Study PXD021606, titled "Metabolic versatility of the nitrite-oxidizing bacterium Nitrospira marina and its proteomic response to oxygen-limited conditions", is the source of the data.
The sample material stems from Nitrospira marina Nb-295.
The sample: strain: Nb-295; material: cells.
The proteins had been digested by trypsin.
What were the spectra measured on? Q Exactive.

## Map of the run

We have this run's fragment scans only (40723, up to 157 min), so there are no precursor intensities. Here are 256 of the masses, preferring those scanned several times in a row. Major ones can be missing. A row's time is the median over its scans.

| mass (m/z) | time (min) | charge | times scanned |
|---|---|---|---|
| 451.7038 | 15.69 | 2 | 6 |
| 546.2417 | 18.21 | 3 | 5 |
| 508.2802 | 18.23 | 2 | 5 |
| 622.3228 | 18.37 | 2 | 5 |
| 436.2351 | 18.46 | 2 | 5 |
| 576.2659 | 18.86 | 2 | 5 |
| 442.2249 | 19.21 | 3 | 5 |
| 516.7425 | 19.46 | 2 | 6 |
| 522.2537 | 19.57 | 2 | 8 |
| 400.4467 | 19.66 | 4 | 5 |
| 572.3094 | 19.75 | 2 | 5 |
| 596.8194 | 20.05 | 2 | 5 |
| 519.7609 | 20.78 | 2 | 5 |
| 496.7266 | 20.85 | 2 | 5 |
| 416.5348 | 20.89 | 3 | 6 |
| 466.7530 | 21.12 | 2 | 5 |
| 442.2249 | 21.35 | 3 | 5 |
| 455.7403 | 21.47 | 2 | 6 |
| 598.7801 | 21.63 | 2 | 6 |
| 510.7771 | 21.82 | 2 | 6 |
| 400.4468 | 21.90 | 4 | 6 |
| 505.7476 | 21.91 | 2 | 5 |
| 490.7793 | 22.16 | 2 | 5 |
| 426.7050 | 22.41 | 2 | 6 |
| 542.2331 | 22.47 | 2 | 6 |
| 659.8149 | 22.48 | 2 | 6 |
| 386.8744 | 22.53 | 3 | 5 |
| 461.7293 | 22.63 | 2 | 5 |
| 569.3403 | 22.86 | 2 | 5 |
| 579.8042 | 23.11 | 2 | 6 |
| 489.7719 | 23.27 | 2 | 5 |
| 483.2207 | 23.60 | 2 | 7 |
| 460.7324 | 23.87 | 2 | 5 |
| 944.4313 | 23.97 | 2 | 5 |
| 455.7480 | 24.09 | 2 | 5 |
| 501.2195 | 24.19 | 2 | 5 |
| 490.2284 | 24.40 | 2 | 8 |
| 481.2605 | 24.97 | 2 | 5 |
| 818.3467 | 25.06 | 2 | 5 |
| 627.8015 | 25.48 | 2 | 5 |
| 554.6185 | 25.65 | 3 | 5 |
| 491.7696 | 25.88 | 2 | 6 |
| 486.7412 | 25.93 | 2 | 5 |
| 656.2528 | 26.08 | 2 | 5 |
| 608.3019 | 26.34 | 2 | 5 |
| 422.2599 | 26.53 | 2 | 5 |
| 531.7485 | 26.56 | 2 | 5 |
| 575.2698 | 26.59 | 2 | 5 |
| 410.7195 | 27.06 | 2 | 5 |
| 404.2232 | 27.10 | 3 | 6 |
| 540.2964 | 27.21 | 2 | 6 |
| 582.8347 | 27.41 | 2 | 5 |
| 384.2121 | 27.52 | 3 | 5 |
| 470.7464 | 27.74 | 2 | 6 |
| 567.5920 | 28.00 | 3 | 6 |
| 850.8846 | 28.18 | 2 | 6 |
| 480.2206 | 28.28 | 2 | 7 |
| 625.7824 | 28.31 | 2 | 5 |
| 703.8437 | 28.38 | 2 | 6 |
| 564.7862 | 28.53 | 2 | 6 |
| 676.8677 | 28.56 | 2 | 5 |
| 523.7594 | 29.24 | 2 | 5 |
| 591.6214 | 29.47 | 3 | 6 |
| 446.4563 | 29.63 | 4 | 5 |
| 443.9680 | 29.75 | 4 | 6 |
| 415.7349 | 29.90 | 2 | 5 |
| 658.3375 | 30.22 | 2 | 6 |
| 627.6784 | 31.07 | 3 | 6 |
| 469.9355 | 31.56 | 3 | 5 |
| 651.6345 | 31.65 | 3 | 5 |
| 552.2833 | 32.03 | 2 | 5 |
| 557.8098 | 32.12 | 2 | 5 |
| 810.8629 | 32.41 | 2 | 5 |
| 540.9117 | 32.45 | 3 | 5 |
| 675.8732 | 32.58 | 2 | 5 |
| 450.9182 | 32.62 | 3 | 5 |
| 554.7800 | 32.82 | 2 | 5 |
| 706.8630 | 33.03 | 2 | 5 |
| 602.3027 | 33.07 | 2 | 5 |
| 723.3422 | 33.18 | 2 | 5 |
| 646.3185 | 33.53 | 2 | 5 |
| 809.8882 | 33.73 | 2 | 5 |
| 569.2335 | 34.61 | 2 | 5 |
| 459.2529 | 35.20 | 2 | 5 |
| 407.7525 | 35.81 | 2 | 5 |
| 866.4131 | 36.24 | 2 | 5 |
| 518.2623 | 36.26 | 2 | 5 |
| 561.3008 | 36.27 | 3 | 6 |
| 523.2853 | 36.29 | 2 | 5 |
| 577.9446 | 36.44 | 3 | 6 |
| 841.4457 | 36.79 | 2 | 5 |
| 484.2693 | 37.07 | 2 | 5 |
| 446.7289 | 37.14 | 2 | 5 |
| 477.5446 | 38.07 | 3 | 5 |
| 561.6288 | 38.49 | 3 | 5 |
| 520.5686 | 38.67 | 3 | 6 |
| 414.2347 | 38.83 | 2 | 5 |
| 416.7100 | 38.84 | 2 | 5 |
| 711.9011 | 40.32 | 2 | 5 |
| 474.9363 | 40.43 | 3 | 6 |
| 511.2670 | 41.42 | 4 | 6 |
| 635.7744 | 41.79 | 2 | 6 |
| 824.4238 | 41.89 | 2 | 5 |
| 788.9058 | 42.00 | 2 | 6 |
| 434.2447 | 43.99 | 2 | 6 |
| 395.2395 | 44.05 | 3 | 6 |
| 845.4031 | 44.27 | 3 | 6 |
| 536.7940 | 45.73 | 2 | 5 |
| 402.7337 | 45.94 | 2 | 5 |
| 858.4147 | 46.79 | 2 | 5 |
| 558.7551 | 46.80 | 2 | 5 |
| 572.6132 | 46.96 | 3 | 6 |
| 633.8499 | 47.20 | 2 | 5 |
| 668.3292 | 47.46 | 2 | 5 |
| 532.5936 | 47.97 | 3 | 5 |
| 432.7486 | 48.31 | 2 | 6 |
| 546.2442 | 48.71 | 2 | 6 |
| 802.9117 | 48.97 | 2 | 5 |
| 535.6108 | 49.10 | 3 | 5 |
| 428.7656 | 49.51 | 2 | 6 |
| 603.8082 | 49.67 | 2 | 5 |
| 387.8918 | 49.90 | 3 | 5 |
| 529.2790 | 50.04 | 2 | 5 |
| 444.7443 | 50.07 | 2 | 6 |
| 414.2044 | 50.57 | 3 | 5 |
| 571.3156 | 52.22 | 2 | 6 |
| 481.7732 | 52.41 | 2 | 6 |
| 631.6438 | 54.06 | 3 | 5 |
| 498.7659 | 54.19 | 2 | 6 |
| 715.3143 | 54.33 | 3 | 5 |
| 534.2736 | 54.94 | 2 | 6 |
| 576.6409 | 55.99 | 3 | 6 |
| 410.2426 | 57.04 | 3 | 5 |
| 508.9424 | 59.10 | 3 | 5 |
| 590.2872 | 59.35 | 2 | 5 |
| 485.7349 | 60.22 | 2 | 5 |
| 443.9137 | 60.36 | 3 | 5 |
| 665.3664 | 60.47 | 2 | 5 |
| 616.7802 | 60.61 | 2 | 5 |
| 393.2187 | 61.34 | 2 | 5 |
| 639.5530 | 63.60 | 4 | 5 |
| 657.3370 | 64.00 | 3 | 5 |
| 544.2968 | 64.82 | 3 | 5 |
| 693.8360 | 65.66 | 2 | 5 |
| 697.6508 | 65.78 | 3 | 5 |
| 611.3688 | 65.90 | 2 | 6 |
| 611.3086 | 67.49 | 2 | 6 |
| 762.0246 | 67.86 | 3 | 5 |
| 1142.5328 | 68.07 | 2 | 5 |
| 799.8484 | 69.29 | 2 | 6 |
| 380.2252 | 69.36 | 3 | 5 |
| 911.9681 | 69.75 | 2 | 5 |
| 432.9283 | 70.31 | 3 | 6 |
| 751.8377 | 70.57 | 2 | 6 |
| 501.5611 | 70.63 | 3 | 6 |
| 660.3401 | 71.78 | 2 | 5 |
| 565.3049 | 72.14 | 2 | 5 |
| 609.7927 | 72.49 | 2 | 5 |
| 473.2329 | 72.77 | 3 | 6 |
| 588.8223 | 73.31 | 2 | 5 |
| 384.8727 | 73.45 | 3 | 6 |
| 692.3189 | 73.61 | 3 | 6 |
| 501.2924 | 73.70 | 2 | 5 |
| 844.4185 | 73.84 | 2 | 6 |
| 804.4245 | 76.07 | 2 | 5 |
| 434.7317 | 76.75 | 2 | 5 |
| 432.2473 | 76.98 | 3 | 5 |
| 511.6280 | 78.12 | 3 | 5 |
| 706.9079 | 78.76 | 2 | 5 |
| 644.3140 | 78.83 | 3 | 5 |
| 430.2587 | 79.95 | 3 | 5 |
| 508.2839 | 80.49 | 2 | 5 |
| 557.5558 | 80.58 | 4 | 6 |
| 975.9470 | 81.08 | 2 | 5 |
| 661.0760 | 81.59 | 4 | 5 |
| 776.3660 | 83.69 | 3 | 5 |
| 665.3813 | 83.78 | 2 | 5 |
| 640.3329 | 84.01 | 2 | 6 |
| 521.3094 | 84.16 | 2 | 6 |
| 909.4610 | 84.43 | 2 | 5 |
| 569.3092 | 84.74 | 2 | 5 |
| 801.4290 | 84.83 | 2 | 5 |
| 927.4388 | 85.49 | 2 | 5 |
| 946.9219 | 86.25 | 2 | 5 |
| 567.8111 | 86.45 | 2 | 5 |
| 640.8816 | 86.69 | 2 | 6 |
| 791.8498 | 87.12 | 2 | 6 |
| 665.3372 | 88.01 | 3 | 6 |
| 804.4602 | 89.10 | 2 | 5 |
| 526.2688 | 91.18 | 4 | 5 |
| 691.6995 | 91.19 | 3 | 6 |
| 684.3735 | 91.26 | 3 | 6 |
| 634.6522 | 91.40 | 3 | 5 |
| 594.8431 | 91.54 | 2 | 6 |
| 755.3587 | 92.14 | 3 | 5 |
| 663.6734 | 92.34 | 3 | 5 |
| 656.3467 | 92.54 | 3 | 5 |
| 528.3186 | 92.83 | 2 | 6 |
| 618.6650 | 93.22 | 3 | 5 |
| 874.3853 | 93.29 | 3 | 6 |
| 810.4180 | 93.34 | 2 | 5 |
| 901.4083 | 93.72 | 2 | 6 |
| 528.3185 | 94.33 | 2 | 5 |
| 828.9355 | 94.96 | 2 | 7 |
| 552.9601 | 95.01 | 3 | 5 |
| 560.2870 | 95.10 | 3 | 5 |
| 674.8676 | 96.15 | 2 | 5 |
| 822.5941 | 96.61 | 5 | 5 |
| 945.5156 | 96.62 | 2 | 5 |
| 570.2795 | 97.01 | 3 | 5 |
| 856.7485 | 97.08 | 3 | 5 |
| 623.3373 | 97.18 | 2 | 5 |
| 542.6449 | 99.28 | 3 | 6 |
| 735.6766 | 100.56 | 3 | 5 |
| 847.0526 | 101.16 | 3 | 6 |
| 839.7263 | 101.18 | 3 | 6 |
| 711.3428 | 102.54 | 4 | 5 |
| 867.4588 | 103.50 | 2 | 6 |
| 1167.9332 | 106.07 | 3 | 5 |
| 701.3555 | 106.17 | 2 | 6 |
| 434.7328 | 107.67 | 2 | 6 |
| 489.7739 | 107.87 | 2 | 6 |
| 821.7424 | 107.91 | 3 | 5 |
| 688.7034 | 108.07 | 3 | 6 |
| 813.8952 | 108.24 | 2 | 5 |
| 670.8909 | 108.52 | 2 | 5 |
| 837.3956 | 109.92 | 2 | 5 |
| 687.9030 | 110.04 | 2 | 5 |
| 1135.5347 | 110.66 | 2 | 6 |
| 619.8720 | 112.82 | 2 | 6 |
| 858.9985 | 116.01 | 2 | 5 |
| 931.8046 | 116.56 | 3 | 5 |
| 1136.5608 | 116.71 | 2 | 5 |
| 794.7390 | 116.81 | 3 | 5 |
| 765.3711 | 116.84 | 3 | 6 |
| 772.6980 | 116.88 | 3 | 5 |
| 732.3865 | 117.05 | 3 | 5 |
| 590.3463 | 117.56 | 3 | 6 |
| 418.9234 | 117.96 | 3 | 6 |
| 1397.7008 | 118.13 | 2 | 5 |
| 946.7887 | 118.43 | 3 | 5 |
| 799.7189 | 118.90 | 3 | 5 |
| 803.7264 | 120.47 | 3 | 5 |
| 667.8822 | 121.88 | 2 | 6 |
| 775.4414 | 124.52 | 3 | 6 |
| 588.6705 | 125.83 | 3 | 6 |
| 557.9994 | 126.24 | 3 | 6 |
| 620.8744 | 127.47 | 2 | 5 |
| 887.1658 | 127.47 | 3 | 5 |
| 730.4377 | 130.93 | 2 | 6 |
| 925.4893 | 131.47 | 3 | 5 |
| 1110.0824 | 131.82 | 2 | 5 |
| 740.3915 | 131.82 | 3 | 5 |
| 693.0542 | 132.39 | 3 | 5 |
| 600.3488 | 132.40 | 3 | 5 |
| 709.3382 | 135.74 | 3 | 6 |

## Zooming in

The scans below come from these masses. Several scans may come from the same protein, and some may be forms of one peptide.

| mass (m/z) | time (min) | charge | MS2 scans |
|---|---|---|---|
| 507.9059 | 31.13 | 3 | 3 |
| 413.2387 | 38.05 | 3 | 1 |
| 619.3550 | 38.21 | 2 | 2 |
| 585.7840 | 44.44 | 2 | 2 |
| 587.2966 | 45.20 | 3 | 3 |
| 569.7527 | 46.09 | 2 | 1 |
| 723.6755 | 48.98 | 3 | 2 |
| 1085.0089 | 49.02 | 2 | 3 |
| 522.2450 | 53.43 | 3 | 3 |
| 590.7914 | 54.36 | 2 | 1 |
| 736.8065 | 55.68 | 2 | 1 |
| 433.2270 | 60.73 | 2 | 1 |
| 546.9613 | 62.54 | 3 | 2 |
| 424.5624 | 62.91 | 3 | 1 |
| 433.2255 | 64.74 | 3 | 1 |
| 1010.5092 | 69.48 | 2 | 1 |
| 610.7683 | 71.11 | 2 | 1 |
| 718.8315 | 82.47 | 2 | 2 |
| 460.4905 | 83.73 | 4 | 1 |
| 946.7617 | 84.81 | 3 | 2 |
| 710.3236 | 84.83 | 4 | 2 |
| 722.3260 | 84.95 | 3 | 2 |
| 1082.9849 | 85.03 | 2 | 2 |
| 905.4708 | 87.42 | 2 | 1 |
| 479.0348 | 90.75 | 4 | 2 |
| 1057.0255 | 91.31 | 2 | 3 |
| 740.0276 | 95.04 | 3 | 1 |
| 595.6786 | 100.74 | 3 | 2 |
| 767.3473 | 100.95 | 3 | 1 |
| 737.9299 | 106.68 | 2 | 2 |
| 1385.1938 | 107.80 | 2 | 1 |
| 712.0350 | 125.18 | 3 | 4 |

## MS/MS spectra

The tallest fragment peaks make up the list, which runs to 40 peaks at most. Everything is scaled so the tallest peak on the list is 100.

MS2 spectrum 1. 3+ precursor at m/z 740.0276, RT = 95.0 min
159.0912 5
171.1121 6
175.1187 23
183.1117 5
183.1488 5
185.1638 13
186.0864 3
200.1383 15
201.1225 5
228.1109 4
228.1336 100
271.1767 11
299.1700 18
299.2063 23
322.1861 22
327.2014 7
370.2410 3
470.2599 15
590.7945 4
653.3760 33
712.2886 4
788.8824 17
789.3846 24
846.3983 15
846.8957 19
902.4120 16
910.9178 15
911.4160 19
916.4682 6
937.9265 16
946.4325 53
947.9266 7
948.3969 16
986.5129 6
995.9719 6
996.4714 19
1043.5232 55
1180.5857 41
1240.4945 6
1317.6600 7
Putative peptide: GGLVAEDGTTHHGAFDFAFLR (prob. 99%)
From: 1-deoxy-D-xylulose-5-phosphate synthase (dxs, D8PBM6, Nitrospira defluvii)
Peak assignments: int GL 171.1121, y1 175.1187, a3 200.1383, b3 228.1336, y2-NH3 271.1767, a4 299.2063, b4 327.2014, y10²⁺ 590.7945, y5 653.3760, y14²⁺ 788.8824, y14²⁺ M+1 789.3846, y15²⁺ 846.3983, y15²⁺ M+1 846.8957, y16-NH3²⁺ 902.4120, y16²⁺ 910.9178, y16²⁺ M+1 911.4160, y17-NH3²⁺ 937.9265, y17²⁺ 946.4325, y8 986.5129, y18²⁺ 995.9719, y9 1043.5232, y10 1180.5857

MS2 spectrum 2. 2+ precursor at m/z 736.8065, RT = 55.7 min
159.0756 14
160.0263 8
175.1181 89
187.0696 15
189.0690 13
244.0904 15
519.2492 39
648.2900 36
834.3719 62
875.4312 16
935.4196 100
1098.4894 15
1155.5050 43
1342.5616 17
Putative peptide: MGEGYTWETQDR (prob. 99%)
From: corrinoid adenosyltransferase (cobO, A0ABM8RRD7, Nitrospira defluvii)
Peak assignments: int GE-CO 159.0756, y1 175.1181, int GE 187.0696, b2 189.0690, int QD 244.0904, y4 519.2492, y5 648.2900, y6 834.3719, y7 935.4196, y8 1098.4894, y9 1155.5050

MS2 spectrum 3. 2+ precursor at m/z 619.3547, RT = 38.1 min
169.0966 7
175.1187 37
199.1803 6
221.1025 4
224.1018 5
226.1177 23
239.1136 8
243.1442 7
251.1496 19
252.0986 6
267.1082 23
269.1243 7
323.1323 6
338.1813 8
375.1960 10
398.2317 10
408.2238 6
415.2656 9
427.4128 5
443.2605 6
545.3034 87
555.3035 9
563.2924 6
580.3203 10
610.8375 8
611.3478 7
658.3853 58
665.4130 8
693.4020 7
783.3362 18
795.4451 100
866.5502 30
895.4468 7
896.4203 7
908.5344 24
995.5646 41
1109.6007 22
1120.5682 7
Putative peptide: KNSIHIGIAER (prob. 99%)
From: Plastocyanin-like domain-containing protein (NITMOv2_4529, A0A0K2GIY6, Nitrospira moscoviensis)
Peak assignments: y1 175.1187, b2-NH3 226.1177, b2 243.1442, int IH 251.1496, int SIH 338.1813, y3 375.1960, y7²⁺ 398.2317, a4 415.2656, b4 443.2605, y5 545.3034, y10²⁺ 555.3035, b5-NH3 563.2924, b5 580.3203, prec-NH3²⁺ 610.8375, y6 658.3853, b6 693.4020, y7 795.4451, y8 908.5344, y9 995.5646, y10 1109.6007

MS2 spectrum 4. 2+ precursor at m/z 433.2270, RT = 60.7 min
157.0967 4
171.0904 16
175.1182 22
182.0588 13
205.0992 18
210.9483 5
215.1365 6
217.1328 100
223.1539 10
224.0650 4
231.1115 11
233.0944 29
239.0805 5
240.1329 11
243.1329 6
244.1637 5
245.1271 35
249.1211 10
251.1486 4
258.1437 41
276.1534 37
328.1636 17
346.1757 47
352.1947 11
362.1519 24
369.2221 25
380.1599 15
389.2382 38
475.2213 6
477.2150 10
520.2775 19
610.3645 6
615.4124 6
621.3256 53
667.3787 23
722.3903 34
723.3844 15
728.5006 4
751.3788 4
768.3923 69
Putative peptide: PFTMLEK (prob. 99%)
From: Plastocyanin-like domain-containing protein (NITMOv2_4529, A0A0K2GIY6, Nitrospira moscoviensis)
Peak assignments: int TM-CO 205.0992, int LE-CO 215.1365, a2 217.1328, int FT-H2O 231.1115, int TM 233.0944, int LE 243.1329, b2 245.1271, int FT 249.1211, y2-H2O 258.1437, y2 276.1534, b3-H2O 328.1636, b3 346.1757, int FTM-H2O 362.1519, int FTM 380.1599, y3 389.2382, int TMLE 475.2213, b4 477.2150, y4 520.2775, y5 621.3256, y6 768.3923

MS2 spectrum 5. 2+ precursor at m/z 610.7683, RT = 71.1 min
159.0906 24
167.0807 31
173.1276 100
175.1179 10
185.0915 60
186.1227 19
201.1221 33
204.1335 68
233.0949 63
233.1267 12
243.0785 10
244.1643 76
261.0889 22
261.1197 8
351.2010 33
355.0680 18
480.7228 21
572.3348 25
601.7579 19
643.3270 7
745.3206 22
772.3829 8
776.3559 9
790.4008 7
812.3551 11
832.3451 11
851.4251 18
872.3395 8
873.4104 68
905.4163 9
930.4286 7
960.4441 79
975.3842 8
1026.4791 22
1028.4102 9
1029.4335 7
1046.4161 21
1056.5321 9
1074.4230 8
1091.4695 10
Putative peptide: EMSPLYEMAK + a sodium ion in place of a proton (+21.982 Da) (site open) (prob. 90%)
From: Cysteine desulfurase IscS (iscS, A0A0K2GIC1, Nitrospira moscoviensis)
Peak assignments: y2-NH3 201.1221, a2 233.0949, b2-H2O 243.0785, b2 261.0889, y8²⁺ 480.7228, prec-H2O²⁺ 601.7579, y6 776.3559, b7 872.3395, y7 873.4104, y8 960.4441, a9 1046.4161, b9 1074.4230, y9 1091.4695

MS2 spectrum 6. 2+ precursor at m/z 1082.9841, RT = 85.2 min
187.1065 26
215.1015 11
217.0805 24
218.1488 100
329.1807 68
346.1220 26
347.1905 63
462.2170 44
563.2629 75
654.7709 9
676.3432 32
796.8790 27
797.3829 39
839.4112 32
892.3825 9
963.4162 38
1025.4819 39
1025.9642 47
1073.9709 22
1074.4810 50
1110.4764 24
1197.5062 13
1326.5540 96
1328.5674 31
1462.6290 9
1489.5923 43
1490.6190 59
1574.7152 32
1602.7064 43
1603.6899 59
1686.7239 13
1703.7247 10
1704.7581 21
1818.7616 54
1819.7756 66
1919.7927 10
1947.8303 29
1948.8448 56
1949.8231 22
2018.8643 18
Putative peptide: N(deam)VENDRYAFSEYISEEAK (prob. 98%)
From: 2-oxoacid:ferredoxin oxidoreductase, beta subunit (forB, A0A0K2G8D4, Nitrospira moscoviensis)
Peak assignments: a2 187.1065, b2 215.1015, int SE 217.0805, y2 218.1488, y3-H2O 329.1807, int SEE 346.1220, y3 347.1905, y5 563.2629, b11-H2O²⁺ 654.7709, y6 676.3432, y13²⁺ 796.8790, y13²⁺ M+1 797.3829, y7 839.4112, b7 892.3825, b8 963.4162, y17²⁺ 1025.4819, prec-H2O²⁺ 1073.9709, prec-NH3²⁺ 1074.4810, b9 1110.4764, b10 1197.5062, b11 1326.5540, b12 1489.5923, y13-H2O 1574.7152, b13 1602.7064, b15 1818.7616, b15 M+1 1819.7756, b16 1947.8303, b16 M+1 1948.8448, b17 2018.8643

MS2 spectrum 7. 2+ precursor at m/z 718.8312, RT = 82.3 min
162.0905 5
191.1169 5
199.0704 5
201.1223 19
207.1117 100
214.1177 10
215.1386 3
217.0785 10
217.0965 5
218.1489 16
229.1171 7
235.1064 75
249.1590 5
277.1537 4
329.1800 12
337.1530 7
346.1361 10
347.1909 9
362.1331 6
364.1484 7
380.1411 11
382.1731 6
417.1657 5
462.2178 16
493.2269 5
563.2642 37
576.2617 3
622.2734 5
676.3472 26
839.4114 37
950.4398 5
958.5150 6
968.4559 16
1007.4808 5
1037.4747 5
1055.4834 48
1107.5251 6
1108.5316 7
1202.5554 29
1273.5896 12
Relative to scan 6, this peptide measures about 728.31 Da lighter. The peaks in common include scan 6's y2, y3, y5, y6 and y7. Shifted by that mass: scan 6's b8 to 235.1064 (b2 here), b9 to 382.1731 (b3 here).
Putative peptide: YAFSEYISEEAK (prob. 99%)
From: 2-oxoacid:ferredoxin oxidoreductase, beta subunit (forB, A0A0K2G8D4, Nitrospira moscoviensis)
Peak assignments: y2-NH3 201.1223, a2 207.1117, b2-H2O 217.0965, y2 218.1489, b2 235.1064, int YI-CO 249.1590, int YI 277.1537, y3-H2O 329.1800, int FSE-H2O 346.1361, y3 347.1909, int SEY-H2O 362.1331, int FSE 364.1484, int SEY 380.1411, b3 382.1731, int SEYI 493.2269, y5 563.2642, y6 676.3472, y7 839.4114, y8-H2O 950.4398, y8 968.4559, y9-H2O 1037.4747, y9 1055.4834, y10 1202.5554, y11 1273.5896

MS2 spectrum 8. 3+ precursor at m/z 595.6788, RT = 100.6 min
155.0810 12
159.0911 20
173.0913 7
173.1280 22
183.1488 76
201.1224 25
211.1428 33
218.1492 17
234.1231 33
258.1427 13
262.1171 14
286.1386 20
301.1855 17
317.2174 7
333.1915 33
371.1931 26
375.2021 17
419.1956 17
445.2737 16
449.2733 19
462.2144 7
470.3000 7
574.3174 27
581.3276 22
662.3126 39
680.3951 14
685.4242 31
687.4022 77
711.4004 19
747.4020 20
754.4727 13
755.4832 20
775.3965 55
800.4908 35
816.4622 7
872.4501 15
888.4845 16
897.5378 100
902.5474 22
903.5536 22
Putative peptide: ISSMKDLLPILEQVAK (prob. 99%)
From: Chaperonin GroEL (groEL, A0A0K2G9S5, Nitrospira moscoviensis)
Peak assignments: a2 173.1280, int LP-CO 183.1488, b2 201.1224, int LP 211.1428, y2 218.1492, y3 317.2174, int LEQ 371.1931, b4 419.1956, y4 445.2737, y8²⁺ 449.2733, y5 574.3174, int PILEQ 581.3276, b6 662.3126, int PILEQV 680.3951, y6 687.4022, a7 747.4020, b7 775.3965, y7 800.4908, b8 888.4845, y8 897.5378

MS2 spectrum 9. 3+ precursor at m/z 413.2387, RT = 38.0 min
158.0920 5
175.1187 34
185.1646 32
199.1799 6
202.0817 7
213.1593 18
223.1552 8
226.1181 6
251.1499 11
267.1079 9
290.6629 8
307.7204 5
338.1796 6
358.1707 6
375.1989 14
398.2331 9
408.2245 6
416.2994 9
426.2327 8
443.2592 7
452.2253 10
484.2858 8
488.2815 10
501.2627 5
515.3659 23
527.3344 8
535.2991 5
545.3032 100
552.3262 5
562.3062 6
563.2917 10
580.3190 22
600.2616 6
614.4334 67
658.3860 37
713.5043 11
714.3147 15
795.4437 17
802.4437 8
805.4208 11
The same neutral mass as scan 3, at another charge and at about the same time. Shared peaks include scan 3's b4, b5, y1, y3, y5, y6 and y7.
Putative peptide: KNSIHIGIAER (prob. 99%)
From: Plastocyanin-like domain-containing protein (NITMOv2_4529, A0A0K2GIY6, Nitrospira moscoviensis)
Peak assignments: y1-NH3 158.0920, y1 175.1187, int NS 202.0817, int IH-CO 223.1552, b2-NH3 226.1181, int IH 251.1499, b5²⁺ 290.6629, int SIH 338.1796, y3-NH3 358.1707, y3 375.1989, b4-NH3 426.2327, b4 443.2592, int NSIH 452.2253, y4 488.2815, y5 545.3032, a5 552.3262, b5-H2O 562.3062, b5-NH3 563.2917, b5 580.3190, y6 658.3860, y7 795.4437

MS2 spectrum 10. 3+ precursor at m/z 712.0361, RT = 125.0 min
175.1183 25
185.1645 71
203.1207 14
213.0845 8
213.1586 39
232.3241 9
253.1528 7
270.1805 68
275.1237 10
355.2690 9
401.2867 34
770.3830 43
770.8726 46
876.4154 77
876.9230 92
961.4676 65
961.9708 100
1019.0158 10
Putative peptide: VIGLPDWYIEQGPQDLLR with a sodium ion in place of a proton (+21.982 Da) (unlocalised) (prob. 25%) / VLGLPDWYIEQGPQDLLR, carrying a sodium ion in place of a proton (+21.982 Da) at an undetermined site (prob. 15%)
From: 1-deoxy-D-xylulose-5-phosphate synthase (dxs, D8PBM6, Nitrospira defluvii), if the peptide is right
Peak assignments (best match): y1 175.1183, a2 185.1645, int PD 213.0845, b2 213.1586, b3 270.1805, y3 401.2867, y12²⁺ 770.3830, y14²⁺ 876.4154, y14²⁺ M+1 876.9230, y16²⁺ 961.4676, y16²⁺ M+1 961.9708

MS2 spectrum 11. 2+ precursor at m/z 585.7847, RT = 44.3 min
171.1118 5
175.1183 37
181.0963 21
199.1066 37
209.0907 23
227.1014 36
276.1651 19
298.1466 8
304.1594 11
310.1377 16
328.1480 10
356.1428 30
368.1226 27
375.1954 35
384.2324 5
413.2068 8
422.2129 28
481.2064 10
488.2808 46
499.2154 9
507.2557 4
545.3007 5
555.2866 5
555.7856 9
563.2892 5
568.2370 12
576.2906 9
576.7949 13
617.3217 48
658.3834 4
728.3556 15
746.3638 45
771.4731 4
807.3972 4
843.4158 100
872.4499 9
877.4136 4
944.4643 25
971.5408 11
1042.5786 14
Putative peptide: EPTPEEIAER (prob. 99%)
From: RNA polymerase sigma factor SigA (rpoD, A0ABN7KH75, Nitrospira defluvii)
Peak assignments: y1 175.1183, a2 199.1066, b2-H2O 209.0907, b2 227.1014, y2 304.1594, b3-H2O 310.1377, b3 328.1480, int PEE 356.1428, y3 375.1954, y7-H2O²⁺ 413.2068, y7²⁺ 422.2129, y4 488.2808, y5 617.3217, y6-H2O 728.3556, y6 746.3638, y7 843.4158, y8 944.4643

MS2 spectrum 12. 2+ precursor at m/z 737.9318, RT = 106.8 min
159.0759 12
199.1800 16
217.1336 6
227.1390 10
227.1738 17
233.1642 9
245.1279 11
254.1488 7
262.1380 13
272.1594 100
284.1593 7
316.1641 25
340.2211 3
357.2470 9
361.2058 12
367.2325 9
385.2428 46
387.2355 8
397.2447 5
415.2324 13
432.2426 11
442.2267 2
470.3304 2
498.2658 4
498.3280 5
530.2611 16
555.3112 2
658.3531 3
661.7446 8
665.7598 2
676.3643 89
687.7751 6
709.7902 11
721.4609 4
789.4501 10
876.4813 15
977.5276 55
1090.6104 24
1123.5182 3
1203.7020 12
Putative peptide: LTVALQYLLDTPK (prob. 25%)
From: 1-deoxy-D-xylulose-5-phosphate synthase (dxs, D8PBM6, Nitrospira defluvii), if the peptide is right
Peak assignments: y2-NH3 227.1390, int TVA-H2O 254.1488, int TVA 272.1594, a4 357.2470, b4-H2O 367.2325, b4 385.2428, y4-H2O 442.2267, a5 470.3304, b5 498.3280, y5-H2O 555.3112, b7 789.4501, y8 977.5276, y9 1090.6104

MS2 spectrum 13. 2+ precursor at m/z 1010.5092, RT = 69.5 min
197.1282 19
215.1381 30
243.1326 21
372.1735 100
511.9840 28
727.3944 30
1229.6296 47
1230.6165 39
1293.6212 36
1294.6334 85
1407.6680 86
Putative peptide: E(me)VELKNPYENM(ox)GAQLVR (prob. 35%)
From: Chaperonin GroEL (groEL, A0A0K2G9S5, Nitrospira moscoviensis), if the peptide is right
Peak assignments: a2 215.1381, b2 243.1326, b3 372.1735, b6 727.3944, y11-CH4SO 1229.6296, y11 1293.6212, y12 1407.6680

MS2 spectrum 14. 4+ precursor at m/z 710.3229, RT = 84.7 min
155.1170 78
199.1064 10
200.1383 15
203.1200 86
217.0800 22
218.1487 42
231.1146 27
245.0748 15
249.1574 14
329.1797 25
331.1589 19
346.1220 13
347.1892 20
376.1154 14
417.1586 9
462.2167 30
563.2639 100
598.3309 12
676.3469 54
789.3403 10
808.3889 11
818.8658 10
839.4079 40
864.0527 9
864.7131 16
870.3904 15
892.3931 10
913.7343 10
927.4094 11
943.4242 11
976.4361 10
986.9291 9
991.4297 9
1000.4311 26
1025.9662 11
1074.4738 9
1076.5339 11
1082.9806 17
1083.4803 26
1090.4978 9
Putative peptide: VMEDAKN(deam)VENDRYAFSEYISEEAK (prob. 45%) / VMEDAKNVEN(deam)DRYAFSEYISEEAK (prob. 40%)
From: 2-oxoacid:ferredoxin oxidoreductase, beta subunit (forB, A0A0K2G8D4, Nitrospira moscoviensis)
Peak assignments (best match): y2-H2O 200.1383, a2 203.1200, int SE 217.0800, y2 218.1487, b2 231.1146, int ED 245.0748, y3-H2O 329.1797, int SEE 346.1220, y3 347.1892, int MED 376.1154, int SEEA 417.1586, y5 563.2639, y6 676.3469, b7 789.3403, b14²⁺ 818.8658, y7 839.4079, b8-H2O 870.3904, b15²⁺ 892.3931, y23³⁺ 913.7343, b17-H2O²⁺ 991.4297, b17²⁺ 1000.4311, y18-NH3²⁺ 1074.4738, y18²⁺ 1082.9806, y18²⁺ M+1 1083.4803

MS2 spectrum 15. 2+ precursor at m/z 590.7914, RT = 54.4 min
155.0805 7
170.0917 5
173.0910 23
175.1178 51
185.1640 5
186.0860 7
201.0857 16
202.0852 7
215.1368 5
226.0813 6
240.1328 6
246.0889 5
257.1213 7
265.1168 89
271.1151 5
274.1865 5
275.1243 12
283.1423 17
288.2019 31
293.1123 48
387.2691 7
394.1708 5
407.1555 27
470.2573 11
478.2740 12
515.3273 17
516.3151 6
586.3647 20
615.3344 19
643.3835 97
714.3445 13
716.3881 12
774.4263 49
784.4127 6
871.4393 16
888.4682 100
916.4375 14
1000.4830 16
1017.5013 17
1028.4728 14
Putative peptide: YENMGAQLVR (prob. 99%)
From: Chaperonin GroEL (groEL, A0A0K2G9S5, Nitrospira moscoviensis)
Peak assignments: y1 175.1178, int NM 246.0889, int GAQ 257.1213, a2 265.1168, y2 274.1865, b2 293.1123, y3 387.2691, b3 407.1555, y4 515.3273, y5 586.3647, y6 643.3835, y7 774.4263, y8-NH3 871.4393, y8 888.4682, y9-NH3 1000.4830, y9 1017.5013

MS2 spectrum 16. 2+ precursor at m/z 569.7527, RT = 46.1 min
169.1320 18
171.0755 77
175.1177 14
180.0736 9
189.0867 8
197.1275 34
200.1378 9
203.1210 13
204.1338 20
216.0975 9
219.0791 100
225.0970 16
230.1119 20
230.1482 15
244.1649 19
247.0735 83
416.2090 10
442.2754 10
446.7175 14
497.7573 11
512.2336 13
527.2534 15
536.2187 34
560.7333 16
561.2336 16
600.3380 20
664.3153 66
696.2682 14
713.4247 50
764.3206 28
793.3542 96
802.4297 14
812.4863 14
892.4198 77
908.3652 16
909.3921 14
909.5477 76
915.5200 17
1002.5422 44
Putative peptide: not identified

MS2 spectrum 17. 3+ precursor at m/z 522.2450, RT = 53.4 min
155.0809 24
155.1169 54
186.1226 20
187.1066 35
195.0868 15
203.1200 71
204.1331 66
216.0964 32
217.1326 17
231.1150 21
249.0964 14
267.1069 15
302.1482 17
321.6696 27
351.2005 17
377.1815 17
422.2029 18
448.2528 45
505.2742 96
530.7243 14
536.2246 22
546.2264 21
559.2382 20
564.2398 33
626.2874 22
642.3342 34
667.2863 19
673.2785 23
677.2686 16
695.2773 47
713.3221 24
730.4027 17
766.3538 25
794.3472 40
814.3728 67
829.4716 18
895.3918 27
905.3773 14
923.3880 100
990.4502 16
Putative peptide: EYRDMVEHGPFGK (prob. 99%)
From: 2-oxoacid:ferredoxin oxidoreductase, beta subunit (forB, A0A0K2G8D4, Nitrospira moscoviensis)
Peak assignments: int GP 155.0809, y2-H2O 186.1226, y2-NH3 187.1066, int HG 195.0868, int MV-CO 203.1200, y2 204.1331, int MV 231.1150, int EH-H2O 249.0964, int EH 267.1069, int GPF 302.1482, y6²⁺ 321.6696, y3 351.2005, y7-H2O²⁺ 377.1815, y4 448.2528, y5 505.2742, b8²⁺ 530.7243, b4-H2O 546.2264, b9²⁺ 559.2382, b4 564.2398, y6 642.3342, a5 667.2863, b5-H2O 677.2686, b5 695.2773, a6 766.3538, b6 794.3472, a7 895.3918, b7-H2O 905.3773, b7 923.3880

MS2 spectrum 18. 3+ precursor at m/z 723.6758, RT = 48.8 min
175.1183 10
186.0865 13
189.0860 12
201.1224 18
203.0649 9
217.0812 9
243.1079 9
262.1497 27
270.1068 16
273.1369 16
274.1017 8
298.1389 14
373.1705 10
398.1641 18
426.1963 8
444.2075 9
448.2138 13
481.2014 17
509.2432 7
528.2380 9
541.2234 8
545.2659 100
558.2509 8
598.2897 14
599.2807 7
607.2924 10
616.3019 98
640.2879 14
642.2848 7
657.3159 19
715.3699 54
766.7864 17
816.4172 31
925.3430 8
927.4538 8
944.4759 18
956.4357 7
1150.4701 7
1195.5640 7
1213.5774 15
Putative peptide: DSLGANVGNNPGEQTVAPGESR (prob. 99%)
From: a variant or close relative of Plastocyanin-like domain-containing protein (NITMOv2_4529, A0A0K2GIY6, Nitrospira moscoviensis)
Peak assignments: y1 175.1183, int AN 186.0865, int ES-CO 189.0860, int SL 201.1224, b2 203.0649, int ES 217.0812, int GAN 243.1079, y2 262.1497, y5²⁺ 273.1369, int GES 274.1017, b3-H2O 298.1389, b4 373.1705, int NPGE 398.1641, b5-H2O 426.1963, b5 444.2075, y4 448.2138, y5-NH3 528.2380, b6-NH3 541.2234, y5 545.2659, b6 558.2509, y6-H2O 598.2897, y6-NH3 599.2807, y6 616.3019, b7-NH3 640.2879, b7 657.3159, y7 715.3699, y8 816.4172, y9 944.4759

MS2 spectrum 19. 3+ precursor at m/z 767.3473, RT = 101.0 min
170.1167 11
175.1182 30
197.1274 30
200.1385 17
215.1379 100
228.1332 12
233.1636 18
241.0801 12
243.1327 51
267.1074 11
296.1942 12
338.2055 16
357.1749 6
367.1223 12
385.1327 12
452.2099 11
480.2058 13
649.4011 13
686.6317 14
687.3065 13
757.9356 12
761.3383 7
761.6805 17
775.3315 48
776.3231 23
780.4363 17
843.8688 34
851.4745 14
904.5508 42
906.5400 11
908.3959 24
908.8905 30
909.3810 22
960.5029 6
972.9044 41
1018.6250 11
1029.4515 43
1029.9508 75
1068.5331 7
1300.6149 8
Putative peptide: no reliable match

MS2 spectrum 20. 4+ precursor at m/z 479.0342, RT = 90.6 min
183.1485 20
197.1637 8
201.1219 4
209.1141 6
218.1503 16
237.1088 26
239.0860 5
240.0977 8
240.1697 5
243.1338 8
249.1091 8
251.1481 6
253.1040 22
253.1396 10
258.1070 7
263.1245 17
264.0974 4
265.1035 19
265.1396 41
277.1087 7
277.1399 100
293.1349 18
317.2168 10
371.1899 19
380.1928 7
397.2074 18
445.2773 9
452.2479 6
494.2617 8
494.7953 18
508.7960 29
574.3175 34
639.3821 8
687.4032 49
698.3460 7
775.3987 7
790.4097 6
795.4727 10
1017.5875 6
Against scan 8, the neutral mass is about 128.09 Da heavier. Shared peaks include scan 8's y2, y3, y4, y5 and y6. Shifted by that mass: scan 8's b6 to 790.4097 (b7 here).
Putative peptide: KISSMKDLLPILEQVAK (prob. 99%)
From: Chaperonin GroEL (groEL, A0A0K2G9S5, Nitrospira moscoviensis)
Peak assignments: y2-NH3 201.1219, y2 218.1503, b5-H2O²⁺ 265.1396, y3 317.2168, int LEQ 371.1899, y4 445.2773, b8²⁺ 452.2479, b9²⁺ 508.7960, y5 574.3175, y6 687.4032, b7 790.4097

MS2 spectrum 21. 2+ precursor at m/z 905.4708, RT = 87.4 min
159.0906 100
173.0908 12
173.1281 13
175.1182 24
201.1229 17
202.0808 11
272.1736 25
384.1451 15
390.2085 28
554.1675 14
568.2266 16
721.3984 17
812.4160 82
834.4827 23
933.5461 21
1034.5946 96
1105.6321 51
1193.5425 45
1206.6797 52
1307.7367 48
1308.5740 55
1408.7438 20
Putative peptide: TAGDGTTTATVLAQAIYR (prob. 99%)
From: Chaperonin GroEL (groEL, A0A0K2G9S5, Nitrospira moscoviensis)
Peak assignments: b2 173.0908, int TV-CO 173.1281, y1 175.1182, int TV 201.1229, b5-H2O 384.1451, y6 721.3984, y7 834.4827, y8 933.5461, y9 1034.5946, y10 1105.6321, y11 1206.6797, y12 1307.7367

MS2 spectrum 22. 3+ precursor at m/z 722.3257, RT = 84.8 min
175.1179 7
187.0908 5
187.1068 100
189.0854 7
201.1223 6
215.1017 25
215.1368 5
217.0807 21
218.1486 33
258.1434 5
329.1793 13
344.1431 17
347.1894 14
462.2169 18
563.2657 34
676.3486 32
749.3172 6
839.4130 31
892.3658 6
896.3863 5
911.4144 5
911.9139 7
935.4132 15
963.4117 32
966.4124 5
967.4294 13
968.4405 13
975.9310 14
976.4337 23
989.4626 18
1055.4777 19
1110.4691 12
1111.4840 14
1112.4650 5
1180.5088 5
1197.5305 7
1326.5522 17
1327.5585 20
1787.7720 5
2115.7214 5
The same neutral mass as scan 6, at another charge and at about the same time. Shared peaks include scan 6's b9, b10, b11, y2, y3, y5, y6 and y7.
Putative peptide: N(deam)VENDRYAFSEYISEEAK (prob. 98%)
From: 2-oxoacid:ferredoxin oxidoreductase, beta subunit (forB, A0A0K2G8D4, Nitrospira moscoviensis)
Peak assignments: a2 187.1068, int SE-CO 189.0854, y2-NH3 201.1223, b2 215.1017, int SE 217.0807, y2 218.1486, y3-H2O 329.1793, b3 344.1431, y3 347.1894, y5 563.2657, y6 676.3486, y7 839.4130, b7 892.3658, y15²⁺ 911.4144, y15²⁺ M+1 911.9139, a8 935.4132, b8 963.4117, y16-NH3²⁺ 967.4294, y8 968.4405, y16²⁺ 975.9310, y16²⁺ M+1 976.4337, y9 1055.4777, b9 1110.4691, b10 1197.5305, b11 1326.5522, b11 M+1 1327.5585

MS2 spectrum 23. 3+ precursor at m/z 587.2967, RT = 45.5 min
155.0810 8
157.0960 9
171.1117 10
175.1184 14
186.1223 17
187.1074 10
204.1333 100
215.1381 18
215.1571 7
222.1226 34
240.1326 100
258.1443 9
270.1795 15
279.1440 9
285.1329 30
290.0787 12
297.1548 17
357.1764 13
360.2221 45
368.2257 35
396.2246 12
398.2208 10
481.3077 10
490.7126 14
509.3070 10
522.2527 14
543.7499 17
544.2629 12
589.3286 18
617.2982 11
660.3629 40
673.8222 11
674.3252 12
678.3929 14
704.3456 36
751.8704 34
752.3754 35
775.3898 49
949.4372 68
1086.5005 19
Putative peptide: EKGVLFHC(pam)DATQGVGK (prob. 90%)
From: Cysteine desulfurase IscS (iscS, A0A0K2GIC1, Nitrospira moscoviensis)
Peak assignments: int GV 157.0960, y2-H2O 186.1223, y2-NH3 187.1074, y2 204.1333, b2-H2O 240.1326, b2 258.1443, int GVL 270.1795, int FH 285.1329, int C(pam)D 290.0787, b3-H2O 297.1548, y4 360.2221, b4-H2O 396.2246, b5-H2O 509.3070, y10²⁺ 543.7499, y6 589.3286, y7 660.3629, y12²⁺ 673.8222, y12²⁺ M+1 674.3252, y14²⁺ 751.8704, y14²⁺ M+1 752.3754, y8 775.3898, y9 949.4372, y10 1086.5005

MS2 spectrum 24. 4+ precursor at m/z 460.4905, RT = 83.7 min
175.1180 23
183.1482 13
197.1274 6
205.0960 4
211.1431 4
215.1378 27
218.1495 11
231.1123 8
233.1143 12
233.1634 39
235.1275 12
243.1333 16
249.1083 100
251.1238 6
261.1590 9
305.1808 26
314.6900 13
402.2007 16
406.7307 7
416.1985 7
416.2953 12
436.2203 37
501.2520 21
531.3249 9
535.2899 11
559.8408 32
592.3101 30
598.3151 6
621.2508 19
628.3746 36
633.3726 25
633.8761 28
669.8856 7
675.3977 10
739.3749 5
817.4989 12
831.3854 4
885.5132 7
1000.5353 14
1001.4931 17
Putative peptide: MGGTHHPLLGVFGVMSAK (prob. 99%)
From: Uncharacterized protein (NIDE0901, D8PBQ6, Nitrospira defluvii)
Peak assignments: y2 218.1495, y3 305.1808, b8²⁺ 416.1985, y4 436.2203, b10²⁺ 501.2520, y5 535.2899, y6 592.3101, b6 621.2508, y7 739.3749, b8 831.3854, b10 1001.4931

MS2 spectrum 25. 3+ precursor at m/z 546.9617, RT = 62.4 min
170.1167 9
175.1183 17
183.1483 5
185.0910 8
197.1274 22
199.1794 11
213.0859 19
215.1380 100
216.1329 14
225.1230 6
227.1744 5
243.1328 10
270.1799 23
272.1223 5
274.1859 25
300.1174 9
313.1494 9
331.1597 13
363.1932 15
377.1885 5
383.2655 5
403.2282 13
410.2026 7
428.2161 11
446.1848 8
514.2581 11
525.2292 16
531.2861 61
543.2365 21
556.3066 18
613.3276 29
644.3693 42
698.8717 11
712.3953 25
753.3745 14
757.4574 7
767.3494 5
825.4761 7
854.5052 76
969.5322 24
Putative peptide: LQEGDPIIALTEPSR (prob. 90%)
From: Efflux transporter periplasmic adaptor subunit (NSPZN2_150006, A0ABM8RA63, Nitrospira defluvii)
Peak assignments: y1 175.1183, b2-NH3 225.1230, b4-H2O 410.2026, b4 428.2161, b5-H2O 525.2292, b5 543.2365, b7 753.3745

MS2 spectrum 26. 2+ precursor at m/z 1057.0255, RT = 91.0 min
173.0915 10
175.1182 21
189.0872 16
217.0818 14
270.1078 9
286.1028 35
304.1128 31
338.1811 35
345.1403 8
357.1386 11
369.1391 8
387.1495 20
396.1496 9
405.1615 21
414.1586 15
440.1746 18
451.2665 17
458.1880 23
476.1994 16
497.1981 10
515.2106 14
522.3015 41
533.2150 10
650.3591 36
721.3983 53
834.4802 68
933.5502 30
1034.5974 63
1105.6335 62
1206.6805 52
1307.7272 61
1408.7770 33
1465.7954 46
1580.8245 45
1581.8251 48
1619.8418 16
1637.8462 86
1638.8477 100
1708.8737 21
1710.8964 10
Against scan 21, the neutral mass is about 303.11 Da heavier. The peaks in common include scan 21's y1, y6, y7, y8, y9, y10, y11 and y12. Moved by the same mass: scan 21's b2 to 476.1994 (b5 here).
Putative peptide: TSDTAGDGTTTATVLAQAIYR (prob. 99%)
From: Chaperonin GroEL (groEL, A0A0K2G9S5, Nitrospira moscoviensis)
Peak assignments: int TA 173.0915, y1 175.1182, b2 189.0872, int DT 217.0818, b3-H2O 286.1028, b3 304.1128, y2 338.1811, int DTAG 345.1403, b4-H2O 387.1495, b4 405.1615, y3 451.2665, b5-H2O 458.1880, b5 476.1994, b6-H2O 515.2106, y4 522.3015, b6 533.2150, y5 650.3591, y6 721.3983, y7 834.4802, y8 933.5502, y9 1034.5974, y10 1105.6335, y11 1206.6805, y12 1307.7272, y13 1408.7770, y14 1465.7954, y15 1580.8245, y15 M+1 1581.8251, y16-H2O 1619.8418, y16 1637.8462, y16 M+1 1638.8477, y17 1708.8737

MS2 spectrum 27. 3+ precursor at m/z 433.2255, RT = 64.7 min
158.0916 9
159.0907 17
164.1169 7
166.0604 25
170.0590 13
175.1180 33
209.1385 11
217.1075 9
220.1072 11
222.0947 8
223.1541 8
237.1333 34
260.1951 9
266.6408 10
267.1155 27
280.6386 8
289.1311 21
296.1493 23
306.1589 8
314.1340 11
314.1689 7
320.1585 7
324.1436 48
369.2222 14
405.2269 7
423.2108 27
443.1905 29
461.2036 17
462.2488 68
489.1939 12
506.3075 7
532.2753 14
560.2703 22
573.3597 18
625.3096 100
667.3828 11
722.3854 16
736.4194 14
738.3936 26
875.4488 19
Putative peptide: VHWHIYGVMR (prob. 99%)
From: Uncharacterized protein (NIDE0901, D8PBQ6, Nitrospira defluvii)
Peak assignments: y1-NH3 158.0916, immonium W 159.0907, y1 175.1180, a2 209.1385, b2 237.1333, b4²⁺ 280.6386, y2-NH3 289.1311, int HW-CO 296.1493, y2 306.1589, int YGV 320.1585, int HW 324.1436, y3 405.2269, b3 423.2108, int HWH 461.2036, y4 462.2488, a4 532.2753, b4 560.2703, y5 625.3096, y6 738.3936, y7 875.4488

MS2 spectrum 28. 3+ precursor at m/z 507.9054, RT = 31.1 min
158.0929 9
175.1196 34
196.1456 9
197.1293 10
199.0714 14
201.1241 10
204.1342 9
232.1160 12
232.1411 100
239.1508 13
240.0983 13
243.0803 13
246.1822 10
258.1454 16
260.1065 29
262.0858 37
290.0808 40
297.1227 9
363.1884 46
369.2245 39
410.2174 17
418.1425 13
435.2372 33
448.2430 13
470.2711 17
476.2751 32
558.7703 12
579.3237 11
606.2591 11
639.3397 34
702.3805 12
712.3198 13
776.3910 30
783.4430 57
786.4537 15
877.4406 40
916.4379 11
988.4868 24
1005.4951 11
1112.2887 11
Putative peptide: VC(cam)EQQTHYLSEK (prob. 99%)
From: Thiol peroxidase, Tpx-type (NSPZN2_10100, A0ABM8QBQ5, Nitrospira defluvii)
Peak assignments: a2 232.1160, y2-H2O 258.1454, b2 260.1065, y3 363.1884, int C(cam)EQ 418.1425, y4 476.2751, y9-NH3²⁺ 558.7703, y5 639.3397, y6 776.3910, y7 877.4406, y8-NH3 988.4868, y8 1005.4951

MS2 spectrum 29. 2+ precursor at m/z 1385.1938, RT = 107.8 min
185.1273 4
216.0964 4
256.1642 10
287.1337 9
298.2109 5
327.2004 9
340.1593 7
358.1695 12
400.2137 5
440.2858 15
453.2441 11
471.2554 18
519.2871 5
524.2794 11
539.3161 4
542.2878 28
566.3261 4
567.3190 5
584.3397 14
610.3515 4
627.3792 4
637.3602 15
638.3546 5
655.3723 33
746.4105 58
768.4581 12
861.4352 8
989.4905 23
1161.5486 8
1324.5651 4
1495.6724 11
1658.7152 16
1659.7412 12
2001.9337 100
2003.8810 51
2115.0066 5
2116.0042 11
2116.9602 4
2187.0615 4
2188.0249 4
Putative peptide: LAISQAAIPFVYGNYGDQN(deam)GVASGLSR (prob. 90%)
From: 2-oxoacid:ferredoxin oxidoreductase, beta subunit (forB, A0A0K2G8D4, Nitrospira moscoviensis)
Peak assignments: b2 185.1273, int SQ 216.0964, int AAI 256.1642, int SQA 287.1337, b3 298.2109, int SQAA 358.1695, int AISQ 400.2137, y5 519.2871, b6-H2O 566.3261, b6-NH3 567.3190, b6 584.3397, a7 627.3792, b7-H2O 637.3602, b7-NH3 638.3546, b7 655.3723, y8 746.4105, b8 768.4581, y9 861.4352, y10 989.4905, y12 1161.5486, y15 1495.6724, y16 1658.7152, y19 2001.9337, y20 2115.0066, y20 M+1 2116.0042

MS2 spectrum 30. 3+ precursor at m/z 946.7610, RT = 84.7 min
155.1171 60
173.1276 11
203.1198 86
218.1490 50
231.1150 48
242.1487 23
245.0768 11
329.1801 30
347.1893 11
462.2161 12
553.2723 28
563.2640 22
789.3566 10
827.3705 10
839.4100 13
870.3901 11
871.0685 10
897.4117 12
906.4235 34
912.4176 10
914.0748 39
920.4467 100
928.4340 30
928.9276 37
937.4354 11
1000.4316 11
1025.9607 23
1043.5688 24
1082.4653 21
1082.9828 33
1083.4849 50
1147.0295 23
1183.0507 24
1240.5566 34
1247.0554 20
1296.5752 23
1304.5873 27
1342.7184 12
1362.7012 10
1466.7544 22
Against scan 22, this peptide measures about 673.31 Da heavier. Shared peaks include that scan's y2, y3, y5 and y7.
Putative peptide: VMEDAKNVEN(deam)DRYAFSEYISEEAK (prob. 70%)
From: 2-oxoacid:ferredoxin oxidoreductase, beta subunit (forB, A0A0K2G8D4, Nitrospira moscoviensis), if the peptide is right
Peak assignments: a2 203.1198, y2 218.1490, b2 231.1150, y3-H2O 329.1801, y3 347.1893, y5 563.2640, y7 839.4100, b8-NH3 870.3901, b17²⁺ 1000.4316, y17²⁺ 1025.9607, y18²⁺ 1082.9828, y18²⁺ M+1 1083.4849, y19²⁺ 1147.0295, y22²⁺ 1304.5873

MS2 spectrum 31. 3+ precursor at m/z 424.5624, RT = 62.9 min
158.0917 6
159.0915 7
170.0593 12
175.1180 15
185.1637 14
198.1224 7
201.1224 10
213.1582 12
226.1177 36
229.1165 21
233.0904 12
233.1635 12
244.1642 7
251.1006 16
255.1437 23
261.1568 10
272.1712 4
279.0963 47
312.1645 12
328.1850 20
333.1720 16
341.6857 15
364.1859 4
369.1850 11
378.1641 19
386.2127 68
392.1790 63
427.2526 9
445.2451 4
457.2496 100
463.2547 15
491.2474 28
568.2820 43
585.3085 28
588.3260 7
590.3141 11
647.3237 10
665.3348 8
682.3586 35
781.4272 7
Putative peptide: YDLVVPQAGGPR (prob. 99%)
From: Plastocyanin-like domain-containing protein (NITMOv2_4529, A0A0K2GIY6, Nitrospira moscoviensis)
Peak assignments: y1-NH3 158.0917, y1 175.1180, int LV-CO 185.1637, int PQ-CO 198.1224, int DL-CO 201.1224, int LV 213.1582, int PQ 226.1177, int DL 229.1165, a2 251.1006, y2-NH3 255.1437, y2 272.1712, b2 279.0963, y3-NH3 312.1645, int DLV 328.1850, y7-NH3²⁺ 333.1720, y7²⁺ 341.6857, a3 364.1859, y4-NH3 369.1850, y4 386.2127, b3 392.1790, int DLVV 427.2526, y5 457.2496, a4 463.2547, b4 491.2474, y6-NH3 568.2820, y6 585.3085, b5 590.3141, y7-NH3 665.3348, y7 682.3586, y8 781.4272

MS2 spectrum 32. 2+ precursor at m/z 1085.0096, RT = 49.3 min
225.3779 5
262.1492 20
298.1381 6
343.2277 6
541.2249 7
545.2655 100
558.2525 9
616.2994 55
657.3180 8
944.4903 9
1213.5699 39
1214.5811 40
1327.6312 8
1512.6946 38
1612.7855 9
Same neutral mass as scan 18, in a different charge state and at about the same time. Shared peaks include that scan's b6, b7, y2, y5, y6 and y9.
Putative peptide: DSLGANVGNNPGEQTVAPGESR (prob. 90%)
From: a variant or close relative of Plastocyanin-like domain-containing protein (NITMOv2_4529, A0A0K2GIY6, Nitrospira moscoviensis)
Peak assignments: y2 262.1492, b3-H2O 298.1381, b6-NH3 541.2249, y5 545.2655, b6 558.2525, y6 616.2994, b7 657.3180, y9 944.4903, y15 1512.6946

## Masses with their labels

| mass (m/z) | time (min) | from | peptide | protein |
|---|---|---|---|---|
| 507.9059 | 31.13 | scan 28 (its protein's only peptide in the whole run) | VC(cam)EQQTHYLSEK | Thiol peroxidase, Tpx-type (A0ABM8QBQ5) (rests on one peptide) |
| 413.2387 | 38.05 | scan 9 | KNSIHIGIAER | Plastocyanin-like domain-containing protein (A0A0K2GIY6) |
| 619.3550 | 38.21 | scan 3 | KNSIHIGIAER | Plastocyanin-like domain-containing protein (A0A0K2GIY6) |
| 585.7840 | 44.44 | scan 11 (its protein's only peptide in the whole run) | EPTPEEIAER | rpoD (rests on one peptide) |
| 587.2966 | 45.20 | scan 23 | EKGVLFHC(pam)DATQGVGK | iscS |
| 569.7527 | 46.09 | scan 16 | no label | - |
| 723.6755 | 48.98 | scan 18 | DSLGANVGNNPGEQTVAPGESR | a variant or close relative of Plastocyanin-like domain-containing protein (A0A0K2GIY6) |
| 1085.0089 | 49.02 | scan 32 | DSLGANVGNNPGEQTVAPGESR | a variant or close relative of Plastocyanin-like domain-containing protein (A0A0K2GIY6) |
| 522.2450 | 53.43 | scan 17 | EYRDMVEHGPFGK | forB |
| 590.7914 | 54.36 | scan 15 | YENMGAQLVR | groEL |
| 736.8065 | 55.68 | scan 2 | MGEGYTWETQDR | cobO |
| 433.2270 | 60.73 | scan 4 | PFTMLEK | Plastocyanin-like domain-containing protein (A0A0K2GIY6) |
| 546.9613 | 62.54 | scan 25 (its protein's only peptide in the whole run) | LQEGDPIIALTEPSR | Efflux transporter periplasmic adaptor subunit (A0ABM8RA63) (rests on one peptide) |
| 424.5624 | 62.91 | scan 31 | YDLVVPQAGGPR | Plastocyanin-like domain-containing protein (A0A0K2GIY6) |
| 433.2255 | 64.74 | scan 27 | VHWHIYGVMR | Uncharacterized protein (D8PBQ6) |
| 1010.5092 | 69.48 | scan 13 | E(me)VELKNPYENM(ox)GAQLVR (only a guess) | groEL, if the peptide is right |
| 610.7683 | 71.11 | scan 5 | EMSPLYEMAK with a sodium ion in place of a proton (+21.982 Da) (unlocalised) | iscS |
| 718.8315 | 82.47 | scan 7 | YAFSEYISEEAK | forB |
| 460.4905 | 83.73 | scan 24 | MGGTHHPLLGVFGVMSAK | Uncharacterized protein (D8PBQ6) |
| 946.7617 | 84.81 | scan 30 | VMEDAKNVEN(deam)DRYAFSEYISEEAK (uncertain) | forB, if the peptide is right |
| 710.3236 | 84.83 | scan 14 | VMEDAKN(deam)VENDRYAFSEYISEEAK (site uncertain) | forB |
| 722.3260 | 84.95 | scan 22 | N(deam)VENDRYAFSEYISEEAK | forB |
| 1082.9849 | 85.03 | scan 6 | N(deam)VENDRYAFSEYISEEAK | forB |
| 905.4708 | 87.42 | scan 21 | TAGDGTTTATVLAQAIYR | groEL |
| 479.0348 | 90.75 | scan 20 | KISSMKDLLPILEQVAK | groEL |
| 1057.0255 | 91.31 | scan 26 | TSDTAGDGTTTATVLAQAIYR | groEL |
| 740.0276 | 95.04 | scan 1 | GGLVAEDGTTHHGAFDFAFLR | dxs |
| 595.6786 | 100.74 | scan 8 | ISSMKDLLPILEQVAK | groEL |
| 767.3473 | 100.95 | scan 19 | no label | - |
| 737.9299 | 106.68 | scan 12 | LTVALQYLLDTPK (only a guess) | dxs, if the peptide is right |
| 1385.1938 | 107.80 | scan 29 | LAISQAAIPFVYGNYGDQN(deam)GVASGLSR | forB |
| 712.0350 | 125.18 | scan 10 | VIGLPDWYIEQGPQDLLR with a sodium ion in place of a proton (+21.982 Da) (unlocalised) (only a guess) | dxs, if the peptide is right |

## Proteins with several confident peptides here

- Scans 3, 4, 9, 18, 31 and 32: 4 peptides of Plastocyanin-like domain-containing protein (NITMOv2_4529, A0A0K2GIY6, Nitrospira moscoviensis) or of its close relatives.
- Scans 5 and 23: 2 peptides of Cysteine desulfurase IscS (iscS, A0A0K2GIC1, Nitrospira moscoviensis). These scans cover residues 171-186 and 383-392 of its 405 residues.
- Scans 6, 7, 14, 17, 22 and 29: 5 peptides of 2-oxoacid:ferredoxin oxidoreductase, beta subunit (forB, A0A0K2G8D4, Nitrospira moscoviensis). These scans cover residues 19-31, 84-110 and 250-273 of its 299 residues. Scan 30 may belong here too.
- Scans 8, 15, 20, 21 and 26: 5 peptides of Chaperonin GroEL (groEL, A0A0K2G9S5, Nitrospira moscoviensis). These scans cover residues 65-74, 80-100 and 225-241 of its 545 residues. Scan 13 may belong here too.
- Scans 24 and 27: 2 peptides of Uncharacterized protein (NIDE0901, D8PBQ6, Nitrospira defluvii). These scans cover residues 384-401 and 536-545 of its 626 residues.